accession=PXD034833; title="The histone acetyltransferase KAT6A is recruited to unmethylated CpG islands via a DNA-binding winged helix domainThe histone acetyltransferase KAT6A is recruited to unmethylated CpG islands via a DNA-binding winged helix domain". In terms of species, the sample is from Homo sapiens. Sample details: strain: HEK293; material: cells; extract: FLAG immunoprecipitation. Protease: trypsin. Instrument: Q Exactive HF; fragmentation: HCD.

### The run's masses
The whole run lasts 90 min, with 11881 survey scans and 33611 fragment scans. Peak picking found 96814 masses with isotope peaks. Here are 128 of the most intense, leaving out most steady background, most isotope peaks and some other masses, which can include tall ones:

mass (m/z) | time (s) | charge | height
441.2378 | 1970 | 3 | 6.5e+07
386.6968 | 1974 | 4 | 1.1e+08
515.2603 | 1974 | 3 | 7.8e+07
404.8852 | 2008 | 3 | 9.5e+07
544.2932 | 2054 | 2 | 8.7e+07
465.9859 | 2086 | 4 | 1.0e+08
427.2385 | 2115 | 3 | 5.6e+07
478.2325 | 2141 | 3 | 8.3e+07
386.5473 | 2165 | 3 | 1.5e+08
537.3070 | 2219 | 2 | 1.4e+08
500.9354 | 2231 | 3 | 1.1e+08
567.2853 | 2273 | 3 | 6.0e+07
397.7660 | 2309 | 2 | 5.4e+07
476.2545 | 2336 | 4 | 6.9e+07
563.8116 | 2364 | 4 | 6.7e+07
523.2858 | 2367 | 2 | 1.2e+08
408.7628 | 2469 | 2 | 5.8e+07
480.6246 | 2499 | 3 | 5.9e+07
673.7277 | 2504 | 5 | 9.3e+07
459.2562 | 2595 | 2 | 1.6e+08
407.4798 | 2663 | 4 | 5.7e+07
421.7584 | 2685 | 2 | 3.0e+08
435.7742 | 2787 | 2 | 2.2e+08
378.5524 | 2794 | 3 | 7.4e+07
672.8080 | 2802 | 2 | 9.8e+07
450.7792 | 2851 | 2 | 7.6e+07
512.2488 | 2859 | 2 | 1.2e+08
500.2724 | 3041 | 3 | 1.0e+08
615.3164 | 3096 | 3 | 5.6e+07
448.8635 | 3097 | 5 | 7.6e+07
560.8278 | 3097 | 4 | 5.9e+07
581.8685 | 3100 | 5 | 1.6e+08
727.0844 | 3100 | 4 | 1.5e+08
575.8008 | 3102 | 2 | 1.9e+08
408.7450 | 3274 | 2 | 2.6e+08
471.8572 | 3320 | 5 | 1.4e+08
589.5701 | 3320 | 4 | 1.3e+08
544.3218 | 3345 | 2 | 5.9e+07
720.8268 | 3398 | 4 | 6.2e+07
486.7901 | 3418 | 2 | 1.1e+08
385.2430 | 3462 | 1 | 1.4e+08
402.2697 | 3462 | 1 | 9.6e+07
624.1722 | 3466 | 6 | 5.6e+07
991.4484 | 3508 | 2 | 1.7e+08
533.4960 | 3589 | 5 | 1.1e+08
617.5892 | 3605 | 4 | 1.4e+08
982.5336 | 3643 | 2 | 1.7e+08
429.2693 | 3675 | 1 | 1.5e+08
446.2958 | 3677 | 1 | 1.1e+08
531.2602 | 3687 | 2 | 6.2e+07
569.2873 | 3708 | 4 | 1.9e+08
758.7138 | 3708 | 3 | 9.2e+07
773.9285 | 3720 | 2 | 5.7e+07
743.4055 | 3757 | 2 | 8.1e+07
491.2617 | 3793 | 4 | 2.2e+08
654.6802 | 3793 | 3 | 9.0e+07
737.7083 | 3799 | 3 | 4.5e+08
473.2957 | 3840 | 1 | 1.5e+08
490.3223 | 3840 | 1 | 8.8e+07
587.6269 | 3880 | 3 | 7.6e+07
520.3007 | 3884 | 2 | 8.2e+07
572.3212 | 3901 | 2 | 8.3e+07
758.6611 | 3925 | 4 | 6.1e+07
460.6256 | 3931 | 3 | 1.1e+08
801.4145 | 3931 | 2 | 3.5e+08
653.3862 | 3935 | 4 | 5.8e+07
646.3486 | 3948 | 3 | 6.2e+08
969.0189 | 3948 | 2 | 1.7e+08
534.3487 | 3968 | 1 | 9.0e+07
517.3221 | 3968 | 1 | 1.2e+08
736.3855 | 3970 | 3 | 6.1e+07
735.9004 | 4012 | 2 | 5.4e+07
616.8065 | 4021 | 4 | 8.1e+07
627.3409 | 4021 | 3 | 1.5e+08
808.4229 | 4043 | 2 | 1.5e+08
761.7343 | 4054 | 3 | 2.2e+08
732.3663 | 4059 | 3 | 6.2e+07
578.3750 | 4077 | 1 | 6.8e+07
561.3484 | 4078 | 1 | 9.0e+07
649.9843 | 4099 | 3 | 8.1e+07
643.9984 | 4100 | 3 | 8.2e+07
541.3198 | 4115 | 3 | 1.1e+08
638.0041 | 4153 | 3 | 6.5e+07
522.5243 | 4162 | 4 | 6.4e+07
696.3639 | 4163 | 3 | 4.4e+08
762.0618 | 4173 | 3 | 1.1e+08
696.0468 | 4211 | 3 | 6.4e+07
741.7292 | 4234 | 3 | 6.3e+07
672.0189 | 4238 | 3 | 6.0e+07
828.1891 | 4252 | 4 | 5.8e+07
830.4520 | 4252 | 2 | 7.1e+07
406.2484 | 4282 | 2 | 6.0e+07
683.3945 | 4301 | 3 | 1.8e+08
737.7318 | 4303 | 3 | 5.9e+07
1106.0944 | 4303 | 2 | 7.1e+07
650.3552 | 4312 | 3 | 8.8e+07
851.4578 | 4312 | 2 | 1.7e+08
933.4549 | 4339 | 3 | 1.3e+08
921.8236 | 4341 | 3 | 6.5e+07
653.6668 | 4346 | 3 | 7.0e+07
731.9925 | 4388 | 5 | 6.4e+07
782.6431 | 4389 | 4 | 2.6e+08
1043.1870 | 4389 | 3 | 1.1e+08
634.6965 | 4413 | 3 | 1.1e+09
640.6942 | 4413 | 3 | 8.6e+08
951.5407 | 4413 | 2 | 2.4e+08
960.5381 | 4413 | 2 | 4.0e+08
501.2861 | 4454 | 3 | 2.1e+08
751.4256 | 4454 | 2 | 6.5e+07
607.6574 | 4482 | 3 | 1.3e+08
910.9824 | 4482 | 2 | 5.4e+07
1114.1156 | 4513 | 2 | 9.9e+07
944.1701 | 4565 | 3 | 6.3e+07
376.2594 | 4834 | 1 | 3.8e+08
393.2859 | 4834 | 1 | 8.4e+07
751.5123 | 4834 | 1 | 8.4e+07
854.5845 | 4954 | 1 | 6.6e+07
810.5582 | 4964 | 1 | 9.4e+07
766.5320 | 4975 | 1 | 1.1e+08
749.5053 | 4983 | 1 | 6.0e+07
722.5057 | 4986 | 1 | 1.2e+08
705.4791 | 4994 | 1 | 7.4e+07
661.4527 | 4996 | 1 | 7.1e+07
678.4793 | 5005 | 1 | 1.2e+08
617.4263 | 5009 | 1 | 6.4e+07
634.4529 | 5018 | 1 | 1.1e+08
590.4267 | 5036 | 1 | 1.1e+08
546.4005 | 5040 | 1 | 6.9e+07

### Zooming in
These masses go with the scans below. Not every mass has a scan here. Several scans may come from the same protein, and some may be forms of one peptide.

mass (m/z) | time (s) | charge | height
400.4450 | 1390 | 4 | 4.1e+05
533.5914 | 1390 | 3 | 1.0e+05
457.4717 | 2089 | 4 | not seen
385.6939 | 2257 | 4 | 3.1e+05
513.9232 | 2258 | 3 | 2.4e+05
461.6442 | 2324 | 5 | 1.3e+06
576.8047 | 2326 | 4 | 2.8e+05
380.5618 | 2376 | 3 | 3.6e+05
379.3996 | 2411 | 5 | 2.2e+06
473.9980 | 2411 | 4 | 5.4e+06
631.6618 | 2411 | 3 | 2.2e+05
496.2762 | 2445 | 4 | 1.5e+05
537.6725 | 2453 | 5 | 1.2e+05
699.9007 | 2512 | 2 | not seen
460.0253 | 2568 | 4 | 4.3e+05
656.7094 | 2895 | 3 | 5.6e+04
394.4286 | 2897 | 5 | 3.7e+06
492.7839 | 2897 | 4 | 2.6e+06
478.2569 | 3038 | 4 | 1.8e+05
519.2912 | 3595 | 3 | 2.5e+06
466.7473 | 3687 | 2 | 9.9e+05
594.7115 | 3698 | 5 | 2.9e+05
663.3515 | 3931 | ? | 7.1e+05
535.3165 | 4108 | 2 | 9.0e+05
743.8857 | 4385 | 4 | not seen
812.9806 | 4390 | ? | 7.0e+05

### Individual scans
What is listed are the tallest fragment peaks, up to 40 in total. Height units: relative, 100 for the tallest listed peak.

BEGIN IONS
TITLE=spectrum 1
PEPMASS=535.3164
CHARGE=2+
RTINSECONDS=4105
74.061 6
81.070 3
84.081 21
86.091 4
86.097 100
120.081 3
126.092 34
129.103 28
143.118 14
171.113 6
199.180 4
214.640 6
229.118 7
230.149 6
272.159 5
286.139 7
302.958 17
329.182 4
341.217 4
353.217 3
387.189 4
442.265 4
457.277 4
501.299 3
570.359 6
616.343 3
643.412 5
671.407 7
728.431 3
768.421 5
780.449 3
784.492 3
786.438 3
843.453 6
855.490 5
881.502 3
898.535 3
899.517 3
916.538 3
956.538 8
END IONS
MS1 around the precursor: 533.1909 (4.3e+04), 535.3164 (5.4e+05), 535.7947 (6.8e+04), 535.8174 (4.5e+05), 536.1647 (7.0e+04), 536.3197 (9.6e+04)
Peptide call: LGDLSPRRR
Certainty: 50%
Protein: Probable guanine nucleotide exchange factor MCF2L2 (MCF2L2, Q86YR7), if the peptide is right
Peak assignments: 86.097 = immonium L/I; 143.118 = a(2); 171.113 = b(2); 229.118 = DL internal; 286.139 = b(3); 671.407 = y(5); 784.492 = y(6); 881.502 = y(7)-H2O; 899.517 = y(7); 956.538 = y(8)

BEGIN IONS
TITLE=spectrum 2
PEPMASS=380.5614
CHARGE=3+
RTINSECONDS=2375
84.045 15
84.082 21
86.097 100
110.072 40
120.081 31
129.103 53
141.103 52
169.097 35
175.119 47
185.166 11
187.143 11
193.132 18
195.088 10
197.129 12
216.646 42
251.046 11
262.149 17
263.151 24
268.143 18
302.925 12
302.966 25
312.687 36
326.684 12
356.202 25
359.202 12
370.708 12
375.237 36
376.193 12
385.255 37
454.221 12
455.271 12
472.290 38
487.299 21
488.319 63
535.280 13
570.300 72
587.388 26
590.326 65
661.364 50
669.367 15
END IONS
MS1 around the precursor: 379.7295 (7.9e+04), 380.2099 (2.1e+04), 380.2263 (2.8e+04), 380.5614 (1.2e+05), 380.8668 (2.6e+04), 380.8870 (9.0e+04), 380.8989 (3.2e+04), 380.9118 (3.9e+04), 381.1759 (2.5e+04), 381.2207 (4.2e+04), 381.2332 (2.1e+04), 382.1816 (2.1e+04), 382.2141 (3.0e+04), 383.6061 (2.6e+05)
Peptide call: HGMKVVLISR
Certainty: 99%
Protein: Very-long-chain 3-oxoacyl-CoA reductase (HSD17B12, Q53GQ0)
Peak assignments: 84.082 = immonium K-NH3; 86.097 = immonium L/I; 110.072 = immonium H; 175.119 = y(1); 195.088 = b(2); 262.149 = y(2); 268.143 = b(5)-H2O 2+; 326.684 = b(6) 2+; 375.237 = y(3); 454.221 = b(4); 488.319 = y(4); 535.280 = b(5)-H2O; 587.388 = y(5)

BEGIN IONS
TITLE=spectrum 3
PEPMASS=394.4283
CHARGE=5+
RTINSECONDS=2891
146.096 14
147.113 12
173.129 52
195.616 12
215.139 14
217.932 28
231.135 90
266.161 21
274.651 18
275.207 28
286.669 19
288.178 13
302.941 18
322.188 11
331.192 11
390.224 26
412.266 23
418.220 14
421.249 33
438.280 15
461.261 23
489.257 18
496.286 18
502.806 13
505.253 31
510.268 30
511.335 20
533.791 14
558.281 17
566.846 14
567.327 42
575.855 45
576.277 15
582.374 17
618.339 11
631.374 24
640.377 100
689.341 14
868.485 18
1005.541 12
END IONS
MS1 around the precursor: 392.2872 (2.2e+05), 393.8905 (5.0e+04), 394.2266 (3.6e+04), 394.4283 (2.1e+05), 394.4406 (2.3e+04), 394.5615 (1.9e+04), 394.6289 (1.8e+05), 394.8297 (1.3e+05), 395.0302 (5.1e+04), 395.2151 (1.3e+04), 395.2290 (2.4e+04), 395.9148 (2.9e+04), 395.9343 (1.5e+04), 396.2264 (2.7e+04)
Peptide call: AGRGFSLEELRVAGIHKK
Certainty: 90%
Protein: Large ribosomal subunit protein eL13 (RPL13, P26373)
Peak assignments: 147.113 = y(1); 275.207 = y(2); 412.266 = y(3); 418.220 = GRGF internal; 461.261 = a(5); 489.257 = b(5); 511.335 = y(9) 2+; 558.281 = b(6)-H2O; 566.846 = y(10)-H2O 2+; 575.855 = y(10) 2+; 582.374 = y(5); 631.374 = y(11)-H2O 2+; 640.377 = y(11) 2+

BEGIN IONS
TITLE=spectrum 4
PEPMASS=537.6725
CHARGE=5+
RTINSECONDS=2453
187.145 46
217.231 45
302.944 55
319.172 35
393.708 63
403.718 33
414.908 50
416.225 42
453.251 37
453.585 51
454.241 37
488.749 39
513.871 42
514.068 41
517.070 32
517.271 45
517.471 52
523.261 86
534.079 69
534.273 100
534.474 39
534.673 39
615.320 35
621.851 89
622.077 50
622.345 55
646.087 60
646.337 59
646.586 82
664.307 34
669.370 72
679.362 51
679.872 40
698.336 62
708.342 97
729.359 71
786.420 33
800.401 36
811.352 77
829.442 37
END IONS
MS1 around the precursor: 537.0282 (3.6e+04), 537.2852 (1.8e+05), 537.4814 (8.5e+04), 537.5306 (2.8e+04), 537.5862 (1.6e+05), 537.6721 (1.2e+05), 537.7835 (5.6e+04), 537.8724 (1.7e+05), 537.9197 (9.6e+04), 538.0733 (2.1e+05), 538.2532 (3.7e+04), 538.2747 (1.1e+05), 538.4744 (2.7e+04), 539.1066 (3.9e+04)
Peptide call: RAPSSVAHTSMSDN[+0.9840]GGFKRPLAPSGR
Certainty: 80%
Protein: U5 small nuclear ribonucleoprotein TSSC4 (TSSC4, Q9Y5U2), if the peptide is right
Peak assignments: 319.172 = y(3); 403.718 = b(8) 2+; 414.908 = y(12) 3+; 416.225 = y(4); 453.251 = y(13) 3+; 453.585 = y(13) 3+ isotope; 454.241 = b(9) 2+; 488.749 = b(10)-H2O 2+; 534.079 = parent-H2O 5+; 534.273 = parent-NH3 5+; 534.474 = parent-NH3 5+ isotope; 534.673 = parent-NH3 5+ 2nd isotope; 621.851 = y(12) 2+; 664.307 = b(13) 2+; 669.370 = b(7); 679.362 = y(13) 2+; 729.359 = y(21) 3+

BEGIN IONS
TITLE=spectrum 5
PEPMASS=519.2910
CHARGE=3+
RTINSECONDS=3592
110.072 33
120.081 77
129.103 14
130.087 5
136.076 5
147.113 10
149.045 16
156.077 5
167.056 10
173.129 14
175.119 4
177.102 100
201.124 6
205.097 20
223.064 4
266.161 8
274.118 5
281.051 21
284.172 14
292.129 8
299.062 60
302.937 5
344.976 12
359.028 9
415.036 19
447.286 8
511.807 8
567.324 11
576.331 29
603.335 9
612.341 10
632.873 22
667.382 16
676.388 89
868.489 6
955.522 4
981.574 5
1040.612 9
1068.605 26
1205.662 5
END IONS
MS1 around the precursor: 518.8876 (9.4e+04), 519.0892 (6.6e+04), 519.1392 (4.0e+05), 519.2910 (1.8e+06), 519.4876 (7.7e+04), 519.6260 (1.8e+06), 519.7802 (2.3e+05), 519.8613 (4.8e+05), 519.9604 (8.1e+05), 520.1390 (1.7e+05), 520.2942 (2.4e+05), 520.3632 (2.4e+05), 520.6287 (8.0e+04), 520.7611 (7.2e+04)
Peptide call: GFSLEELRVAGIHK
Certainty: 99%
Protein: Large ribosomal subunit protein eL13 (RPL13, P26373)
Peak assignments: 110.072 = immonium H; 120.081 = immonium F; 129.103 = y(1)-H2O; 130.087 = y(1)-NH3; 147.113 = y(1); 173.129 = SL-CO internal; 177.102 = a(2); 201.124 = SL internal; 205.097 = b(2); 266.161 = y(2)-H2O; 274.118 = b(3)-H2O; 284.172 = y(2); 292.129 = b(3); 447.286 = y(8) 2+; 511.807 = y(9) 2+; 567.324 = y(10)-H2O 2+; 576.331 = y(10) 2+; 632.873 = y(11) 2+; 667.382 = y(12)-H2O 2+; 676.388 = y(12) 2+

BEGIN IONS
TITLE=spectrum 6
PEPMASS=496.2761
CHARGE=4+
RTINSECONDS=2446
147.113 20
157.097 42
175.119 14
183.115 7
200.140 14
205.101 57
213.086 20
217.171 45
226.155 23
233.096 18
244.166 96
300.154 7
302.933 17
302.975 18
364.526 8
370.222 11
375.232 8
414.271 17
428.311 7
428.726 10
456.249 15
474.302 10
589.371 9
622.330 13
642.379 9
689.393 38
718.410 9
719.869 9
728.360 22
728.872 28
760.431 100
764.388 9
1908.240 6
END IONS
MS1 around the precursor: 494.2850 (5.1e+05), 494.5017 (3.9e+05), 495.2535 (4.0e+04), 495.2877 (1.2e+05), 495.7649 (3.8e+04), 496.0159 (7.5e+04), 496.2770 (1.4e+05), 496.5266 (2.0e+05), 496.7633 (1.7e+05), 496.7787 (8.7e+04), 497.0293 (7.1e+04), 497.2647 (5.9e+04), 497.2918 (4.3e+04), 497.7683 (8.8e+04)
Peptide call: KTLEKEAKGEEPDIAVPK
Certainty: 90%
Protein: Coiled-coil domain-containing protein 137 (CCDC137, Q6PK04)
Peak assignments: 147.113 = y(1); 226.155 = y(2)-H2O; 244.166 = y(2); 300.154 = DIA internal; 370.222 = y(7) 2+; 414.271 = y(4); 622.330 = b(11) 2+; 642.379 = y(6)

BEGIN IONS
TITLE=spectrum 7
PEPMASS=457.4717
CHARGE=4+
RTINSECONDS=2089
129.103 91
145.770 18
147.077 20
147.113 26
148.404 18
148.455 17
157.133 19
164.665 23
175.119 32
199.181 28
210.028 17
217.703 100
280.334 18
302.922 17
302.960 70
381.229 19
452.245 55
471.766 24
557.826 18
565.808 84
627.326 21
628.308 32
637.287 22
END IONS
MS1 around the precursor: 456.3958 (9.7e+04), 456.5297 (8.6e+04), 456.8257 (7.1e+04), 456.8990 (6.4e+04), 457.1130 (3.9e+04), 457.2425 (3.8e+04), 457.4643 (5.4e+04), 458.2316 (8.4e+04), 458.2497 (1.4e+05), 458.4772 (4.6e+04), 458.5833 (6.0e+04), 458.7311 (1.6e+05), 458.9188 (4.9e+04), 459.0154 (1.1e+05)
Peptide call: unassigned

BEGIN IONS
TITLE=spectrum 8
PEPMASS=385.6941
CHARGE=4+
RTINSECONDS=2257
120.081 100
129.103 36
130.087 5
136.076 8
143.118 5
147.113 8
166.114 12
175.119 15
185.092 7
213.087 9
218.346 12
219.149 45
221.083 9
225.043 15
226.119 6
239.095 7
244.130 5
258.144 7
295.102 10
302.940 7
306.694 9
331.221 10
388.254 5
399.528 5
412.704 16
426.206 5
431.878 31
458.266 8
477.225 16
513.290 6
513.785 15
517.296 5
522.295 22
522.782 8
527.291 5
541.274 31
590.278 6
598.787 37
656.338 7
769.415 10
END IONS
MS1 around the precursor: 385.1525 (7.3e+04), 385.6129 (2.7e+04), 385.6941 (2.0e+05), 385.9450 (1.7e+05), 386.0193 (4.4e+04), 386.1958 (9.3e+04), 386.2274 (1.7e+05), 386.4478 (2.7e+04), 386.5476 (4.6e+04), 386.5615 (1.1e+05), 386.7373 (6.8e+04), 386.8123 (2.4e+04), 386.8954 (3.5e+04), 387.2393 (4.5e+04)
Peptide call: FVPDKEFSGSDRR
Certainty: 99%
Protein: SNW domain-containing protein 1 (SNW1, Q13573)
Peak assignments: 120.081 = immonium F; 166.114 = y(2) 2+; 175.119 = y(1); 185.092 = PD-CO internal; 213.087 = PD internal; 219.149 = a(2); 244.130 = DK internal; 258.144 = KE internal; 331.221 = y(2); 399.528 = y(10) 3+; 412.704 = y(7) 2+; 431.878 = y(11) 3+; 477.225 = y(8) 2+; 541.274 = y(9) 2+; 590.278 = y(10)-NH3 2+; 598.787 = y(10) 2+

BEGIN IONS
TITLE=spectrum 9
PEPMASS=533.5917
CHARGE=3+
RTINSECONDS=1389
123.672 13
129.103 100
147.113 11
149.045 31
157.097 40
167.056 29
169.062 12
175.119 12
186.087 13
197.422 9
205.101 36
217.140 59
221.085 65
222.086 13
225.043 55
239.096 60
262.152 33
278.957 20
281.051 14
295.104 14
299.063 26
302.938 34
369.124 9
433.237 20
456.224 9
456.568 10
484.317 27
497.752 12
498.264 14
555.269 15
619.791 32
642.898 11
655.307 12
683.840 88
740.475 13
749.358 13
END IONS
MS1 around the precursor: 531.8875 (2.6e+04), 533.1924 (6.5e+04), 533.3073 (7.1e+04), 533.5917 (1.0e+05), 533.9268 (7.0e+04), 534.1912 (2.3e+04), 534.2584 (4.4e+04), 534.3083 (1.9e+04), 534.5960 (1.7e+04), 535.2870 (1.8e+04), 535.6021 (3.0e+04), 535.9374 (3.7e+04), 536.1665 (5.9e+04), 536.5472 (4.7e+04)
Peptide call: TMKEDEKRYNER
Certainty: 99%
Protein: Apoptosis-inducing factor 1, mitochondrial (AIFM1, O95831)
Peak assignments: 175.119 = y(1); 205.101 = a(2); 433.237 = y(6) 2+; 497.752 = y(7) 2+; 555.269 = y(8) 2+; 619.791 = y(9) 2+; 683.840 = y(10) 2+; 749.358 = y(11) 2+

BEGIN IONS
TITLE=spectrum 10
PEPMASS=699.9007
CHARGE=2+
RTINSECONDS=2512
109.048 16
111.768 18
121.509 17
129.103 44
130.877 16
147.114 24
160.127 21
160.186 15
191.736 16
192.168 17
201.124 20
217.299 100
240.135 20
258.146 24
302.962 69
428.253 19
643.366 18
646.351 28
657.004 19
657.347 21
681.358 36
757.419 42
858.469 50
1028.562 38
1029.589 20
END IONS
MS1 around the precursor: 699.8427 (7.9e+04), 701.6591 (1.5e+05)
Peptide call: ISGLGLTPEQKQK
Certainty: 99%
Protein: Apoptosis-inducing factor 1, mitochondrial (AIFM1, O95831)
Peak assignments: 129.103 = y(1)-H2O; 147.114 = y(1); 201.124 = b(2); 240.135 = b(3)-H2O; 258.146 = b(3); 428.253 = b(5); 643.366 = y(12) 2+; 757.419 = y(6); 858.469 = y(7); 1028.562 = y(9)

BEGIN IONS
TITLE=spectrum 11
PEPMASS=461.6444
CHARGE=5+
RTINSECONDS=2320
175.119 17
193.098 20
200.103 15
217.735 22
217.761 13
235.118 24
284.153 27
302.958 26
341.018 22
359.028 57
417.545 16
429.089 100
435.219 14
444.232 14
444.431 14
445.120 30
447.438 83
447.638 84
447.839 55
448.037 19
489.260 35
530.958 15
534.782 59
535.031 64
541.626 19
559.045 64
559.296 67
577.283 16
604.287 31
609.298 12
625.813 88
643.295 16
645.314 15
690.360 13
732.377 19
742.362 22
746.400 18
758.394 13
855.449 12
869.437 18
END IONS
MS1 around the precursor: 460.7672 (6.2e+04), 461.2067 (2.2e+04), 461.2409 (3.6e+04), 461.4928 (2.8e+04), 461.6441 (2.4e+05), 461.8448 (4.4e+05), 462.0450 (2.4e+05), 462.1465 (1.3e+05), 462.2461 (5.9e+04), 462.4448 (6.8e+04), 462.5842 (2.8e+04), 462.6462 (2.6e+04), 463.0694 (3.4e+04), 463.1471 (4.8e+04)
Peptide call: APSRNGMVLKPHFHKDWQR
Certainty: 99%
Protein: Large ribosomal subunit protein eL13 (RPL13, P26373)
Peak assignments: 175.119 = y(1); 417.545 = y(9) 3+; 435.219 = y(6) 2+; 447.438 = y(18) 5+; 447.638 = y(18) 5+ isotope; 447.839 = y(18) 5+ 2nd isotope; 448.037 = y(18) 5+ 3rd isotope; 489.260 = y(3); 530.958 = y(12) 3+; 577.283 = y(8) 2+; 604.287 = y(4); 625.813 = y(9) 2+; 643.295 = PSRNGM internal; 732.377 = y(5); 746.400 = y(11) 2+; 869.437 = y(6)

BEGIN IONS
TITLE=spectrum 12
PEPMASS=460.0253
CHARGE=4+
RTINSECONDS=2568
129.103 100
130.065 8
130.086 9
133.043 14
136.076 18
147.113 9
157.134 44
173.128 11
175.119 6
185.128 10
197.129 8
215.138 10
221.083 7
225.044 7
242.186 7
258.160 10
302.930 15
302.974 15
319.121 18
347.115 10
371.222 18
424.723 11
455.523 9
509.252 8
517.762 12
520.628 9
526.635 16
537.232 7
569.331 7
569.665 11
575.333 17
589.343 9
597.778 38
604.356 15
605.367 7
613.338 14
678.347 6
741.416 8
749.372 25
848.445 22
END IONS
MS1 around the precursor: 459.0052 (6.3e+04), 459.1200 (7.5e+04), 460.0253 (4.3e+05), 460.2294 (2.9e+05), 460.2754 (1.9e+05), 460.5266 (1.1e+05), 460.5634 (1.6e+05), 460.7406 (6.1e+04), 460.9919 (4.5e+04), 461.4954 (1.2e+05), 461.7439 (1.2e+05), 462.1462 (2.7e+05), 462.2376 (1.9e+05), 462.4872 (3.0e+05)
Peptide call: LKEIKEELLHSEKLK
Certainty: 99%
Protein: Probable ATP-dependent RNA helicase DDX56 (DDX56, Q9NY93)
Peak assignments: 129.103 = y(1)-H2O; 130.086 = y(1)-NH3; 147.113 = y(1); 242.186 = b(2); 371.222 = b(3); 455.523 = parent-H2O 4+; 526.635 = b(13) 3+; 575.333 = y(14) 3+; 604.356 = y(5); 613.338 = y(10) 2+; 741.416 = y(6)

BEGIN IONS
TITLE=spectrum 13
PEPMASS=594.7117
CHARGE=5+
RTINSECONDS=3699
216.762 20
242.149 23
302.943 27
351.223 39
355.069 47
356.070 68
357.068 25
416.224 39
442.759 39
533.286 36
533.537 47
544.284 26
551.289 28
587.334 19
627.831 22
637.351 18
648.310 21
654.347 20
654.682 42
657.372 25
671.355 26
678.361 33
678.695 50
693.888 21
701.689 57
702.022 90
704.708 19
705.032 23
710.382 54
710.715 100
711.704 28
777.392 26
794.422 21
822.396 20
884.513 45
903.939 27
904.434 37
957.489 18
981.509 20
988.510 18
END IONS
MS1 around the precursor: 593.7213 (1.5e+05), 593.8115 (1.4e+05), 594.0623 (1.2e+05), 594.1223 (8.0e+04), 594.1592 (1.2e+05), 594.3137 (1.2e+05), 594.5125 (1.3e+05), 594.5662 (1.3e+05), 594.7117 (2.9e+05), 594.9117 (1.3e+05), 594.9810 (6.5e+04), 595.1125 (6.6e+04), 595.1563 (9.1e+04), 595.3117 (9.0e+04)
Peptide call: LQPHNLADVLTVNPDSPASDPTVFHKR as its M+1 isotope
Certainty: 85%
Protein: Non-receptor tyrosine-protein kinase TYK2 (TYK2, P29597)
Peak assignments: 242.149 = b(2); 442.759 = y(7) 2+; 587.334 = y(4); 627.831 = y(11) 2+; 671.355 = y(12) 2+; 777.392 = y(14) 2+; 884.513 = y(7); 981.509 = y(8)-H2O; 988.510 = b(9)

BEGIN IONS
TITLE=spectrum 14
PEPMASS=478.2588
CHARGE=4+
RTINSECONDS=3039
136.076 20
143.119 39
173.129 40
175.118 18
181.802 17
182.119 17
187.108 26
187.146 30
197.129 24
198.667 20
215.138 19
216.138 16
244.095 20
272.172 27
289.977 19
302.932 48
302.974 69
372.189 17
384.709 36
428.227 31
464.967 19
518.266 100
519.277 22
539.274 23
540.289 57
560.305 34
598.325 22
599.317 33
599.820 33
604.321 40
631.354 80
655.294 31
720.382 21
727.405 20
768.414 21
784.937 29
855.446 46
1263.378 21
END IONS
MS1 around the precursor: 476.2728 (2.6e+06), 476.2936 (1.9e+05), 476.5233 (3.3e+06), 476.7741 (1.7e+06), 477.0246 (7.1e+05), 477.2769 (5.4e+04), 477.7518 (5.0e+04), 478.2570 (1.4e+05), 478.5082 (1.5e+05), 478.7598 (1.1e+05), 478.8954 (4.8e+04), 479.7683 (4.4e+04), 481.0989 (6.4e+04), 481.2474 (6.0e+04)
Peptide call: VDQKEITQLSHLGQGTR
Certainty: 99%
Protein: Non-receptor tyrosine-protein kinase TYK2 (TYK2, P29597)
Peak assignments: 175.118 = y(1); 187.108 = a(2); 187.146 = IT-CO internal; 197.129 = IT-H2O internal; 215.138 = IT internal; 244.095 = DQ internal; 372.189 = DQK internal; 384.709 = y(7) 2+; 428.227 = y(8) 2+; 518.266 = y(5); 519.277 = b(9)-H2O 2+; 540.289 = y(10)-NH3 2+; 599.317 = y(11) 2+; 599.820 = y(11) 2+ isotope; 604.321 = y(16) 3+; 631.354 = y(6); 720.382 = y(13) 2+; 768.414 = y(7); 855.446 = y(8)

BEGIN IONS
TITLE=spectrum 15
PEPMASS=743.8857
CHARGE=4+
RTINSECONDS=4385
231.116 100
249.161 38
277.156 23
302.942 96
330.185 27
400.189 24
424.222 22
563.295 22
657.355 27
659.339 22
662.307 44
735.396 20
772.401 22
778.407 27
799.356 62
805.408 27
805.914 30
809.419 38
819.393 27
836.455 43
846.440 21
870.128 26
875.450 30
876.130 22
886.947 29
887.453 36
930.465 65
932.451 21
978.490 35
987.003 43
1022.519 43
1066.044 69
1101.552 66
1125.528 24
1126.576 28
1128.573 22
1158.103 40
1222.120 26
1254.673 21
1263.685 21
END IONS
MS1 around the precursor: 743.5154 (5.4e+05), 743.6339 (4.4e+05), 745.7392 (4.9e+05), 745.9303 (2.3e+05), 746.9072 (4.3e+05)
Peptide call: MVVAQQLASALSYLENKNLVHGNVC[+57.0215]GR as its M+1 isotope
Certainty: 95%
Protein: Non-receptor tyrosine-protein kinase TYK2 (TYK2, P29597)
Peak assignments: 231.116 = b(2); 249.161 = YL-CO internal; 277.156 = YL internal; 330.185 = b(3); 400.189 = y(7) 2+; 662.307 = y(6); 772.401 = y(21) 3+; 799.356 = y(7); 805.408 = y(14) 2+; 805.914 = y(14) 2+ isotope; 886.947 = y(15) 2+; 887.453 = y(15) 2+ isotope; 930.465 = y(16) 2+; 978.490 = y(17)-NH3 2+; 987.003 = y(17) 2+; 1022.519 = y(18) 2+; 1066.044 = y(19) 2+; 1101.552 = y(20) 2+; 1158.103 = y(21) 2+; 1222.120 = y(22) 2+

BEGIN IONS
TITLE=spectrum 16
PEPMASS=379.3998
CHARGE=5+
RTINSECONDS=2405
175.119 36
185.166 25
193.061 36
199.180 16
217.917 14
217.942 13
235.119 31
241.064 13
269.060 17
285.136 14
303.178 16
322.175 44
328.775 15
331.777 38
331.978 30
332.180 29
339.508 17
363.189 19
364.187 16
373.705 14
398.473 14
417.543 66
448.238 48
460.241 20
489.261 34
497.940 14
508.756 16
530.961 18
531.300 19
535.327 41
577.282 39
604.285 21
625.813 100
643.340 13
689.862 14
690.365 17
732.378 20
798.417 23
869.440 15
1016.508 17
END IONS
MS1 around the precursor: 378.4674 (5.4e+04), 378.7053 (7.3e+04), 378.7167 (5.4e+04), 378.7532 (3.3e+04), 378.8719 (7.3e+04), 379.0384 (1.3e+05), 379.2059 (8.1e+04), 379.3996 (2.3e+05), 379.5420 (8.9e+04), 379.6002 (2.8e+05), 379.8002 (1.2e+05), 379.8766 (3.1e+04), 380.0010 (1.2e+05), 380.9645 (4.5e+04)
Compared with scan 11, this peptide measures about 411.22 Da lighter. The peaks in common include scan 11's y(3), y(4), y(5), y(6), y(8) 2+, y(9) 2+, y(9) 3+ and y(12) 3+.
Peptide call: NGMVLKPHFHKDWQR
Certainty: 99%
Protein: Large ribosomal subunit protein eL13 (RPL13, P26373)
Peak assignments: 175.119 = y(1); 235.119 = PH internal; 285.136 = HF internal; 303.178 = y(2); 339.508 = y(7) 3+; 417.543 = y(9) 3+; 460.241 = y(10) 3+; 489.261 = y(3); 497.940 = y(11) 3+; 508.756 = y(7) 2+; 530.961 = y(12) 3+; 531.300 = y(12) 3+ isotope; 577.282 = y(8) 2+; 604.285 = y(4); 625.813 = y(9) 2+; 689.862 = y(10) 2+; 690.365 = y(10) 2+ isotope; 732.378 = y(5); 869.440 = y(6); 1016.508 = y(7)

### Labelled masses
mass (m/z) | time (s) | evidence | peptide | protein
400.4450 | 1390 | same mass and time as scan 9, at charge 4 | TMKEDEKRYNER | AIFM1
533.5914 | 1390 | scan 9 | TMKEDEKRYNER | AIFM1
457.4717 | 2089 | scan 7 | unknown | -
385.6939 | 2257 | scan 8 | FVPDKEFSGSDRR | SNW1
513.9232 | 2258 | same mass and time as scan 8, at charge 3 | FVPDKEFSGSDRR | SNW1
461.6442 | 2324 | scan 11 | APSRNGMVLKPHFHKDWQR | RPL13
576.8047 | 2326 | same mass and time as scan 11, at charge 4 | APSRNGMVLKPHFHKDWQR | RPL13
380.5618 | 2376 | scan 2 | HGMKVVLISR | HSD17B12
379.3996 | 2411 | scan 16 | NGMVLKPHFHKDWQR | RPL13
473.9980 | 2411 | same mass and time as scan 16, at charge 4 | NGMVLKPHFHKDWQR | RPL13
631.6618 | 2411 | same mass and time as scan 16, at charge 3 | NGMVLKPHFHKDWQR | RPL13
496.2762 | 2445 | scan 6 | KTLEKEAKGEEPDIAVPK | CCDC137
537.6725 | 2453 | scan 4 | RAPSSVAHTSMSDN[+0.9840]GGFKRPLAPSGR (uncertain) | TSSC4, if the peptide is right
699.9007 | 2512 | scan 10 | ISGLGLTPEQKQK | AIFM1
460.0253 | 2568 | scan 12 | LKEIKEELLHSEKLK | DDX56
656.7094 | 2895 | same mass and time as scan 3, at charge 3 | AGRGFSLEELRVAGIHKK | RPL13
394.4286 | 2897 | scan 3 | AGRGFSLEELRVAGIHKK | RPL13
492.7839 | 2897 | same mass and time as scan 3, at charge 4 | AGRGFSLEELRVAGIHKK | RPL13
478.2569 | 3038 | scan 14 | VDQKEITQLSHLGQGTR | TYK2
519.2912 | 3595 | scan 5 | GFSLEELRVAGIHK | RPL13
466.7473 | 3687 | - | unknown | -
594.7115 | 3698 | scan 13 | LQPHNLADVLTVNPDSPASDPTVFHKR as its M+1 isotope | TYK2
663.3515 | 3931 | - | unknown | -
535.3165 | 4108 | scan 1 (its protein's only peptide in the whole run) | LGDLSPRRR (uncertain) | MCF2L2, if the peptide is right (rests on one peptide)
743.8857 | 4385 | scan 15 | MVVAQQLASALSYLENKNLVHGNVC[+57.0215]GR as its M+1 isotope | TYK2
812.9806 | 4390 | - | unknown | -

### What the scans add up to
- Scans 3, 5, 11 and 16: 4 peptides of Large ribosomal subunit protein eL13 (RPL13, P26373). These scans cover residues 2-20 and 72-89 of its 211 residues.
- Scans 9 and 10: 2 peptides of Apoptosis-inducing factor 1, mitochondrial (AIFM1, O95831). These scans cover residues 87-111 of its 613 residues.
- Scans 13, 14 and 15: 3 peptides of Non-receptor tyrosine-protein kinase TYK2 (TYK2, P29597). These scans cover residues 584-600, 712-738 and 869-895 of its 1187 residues.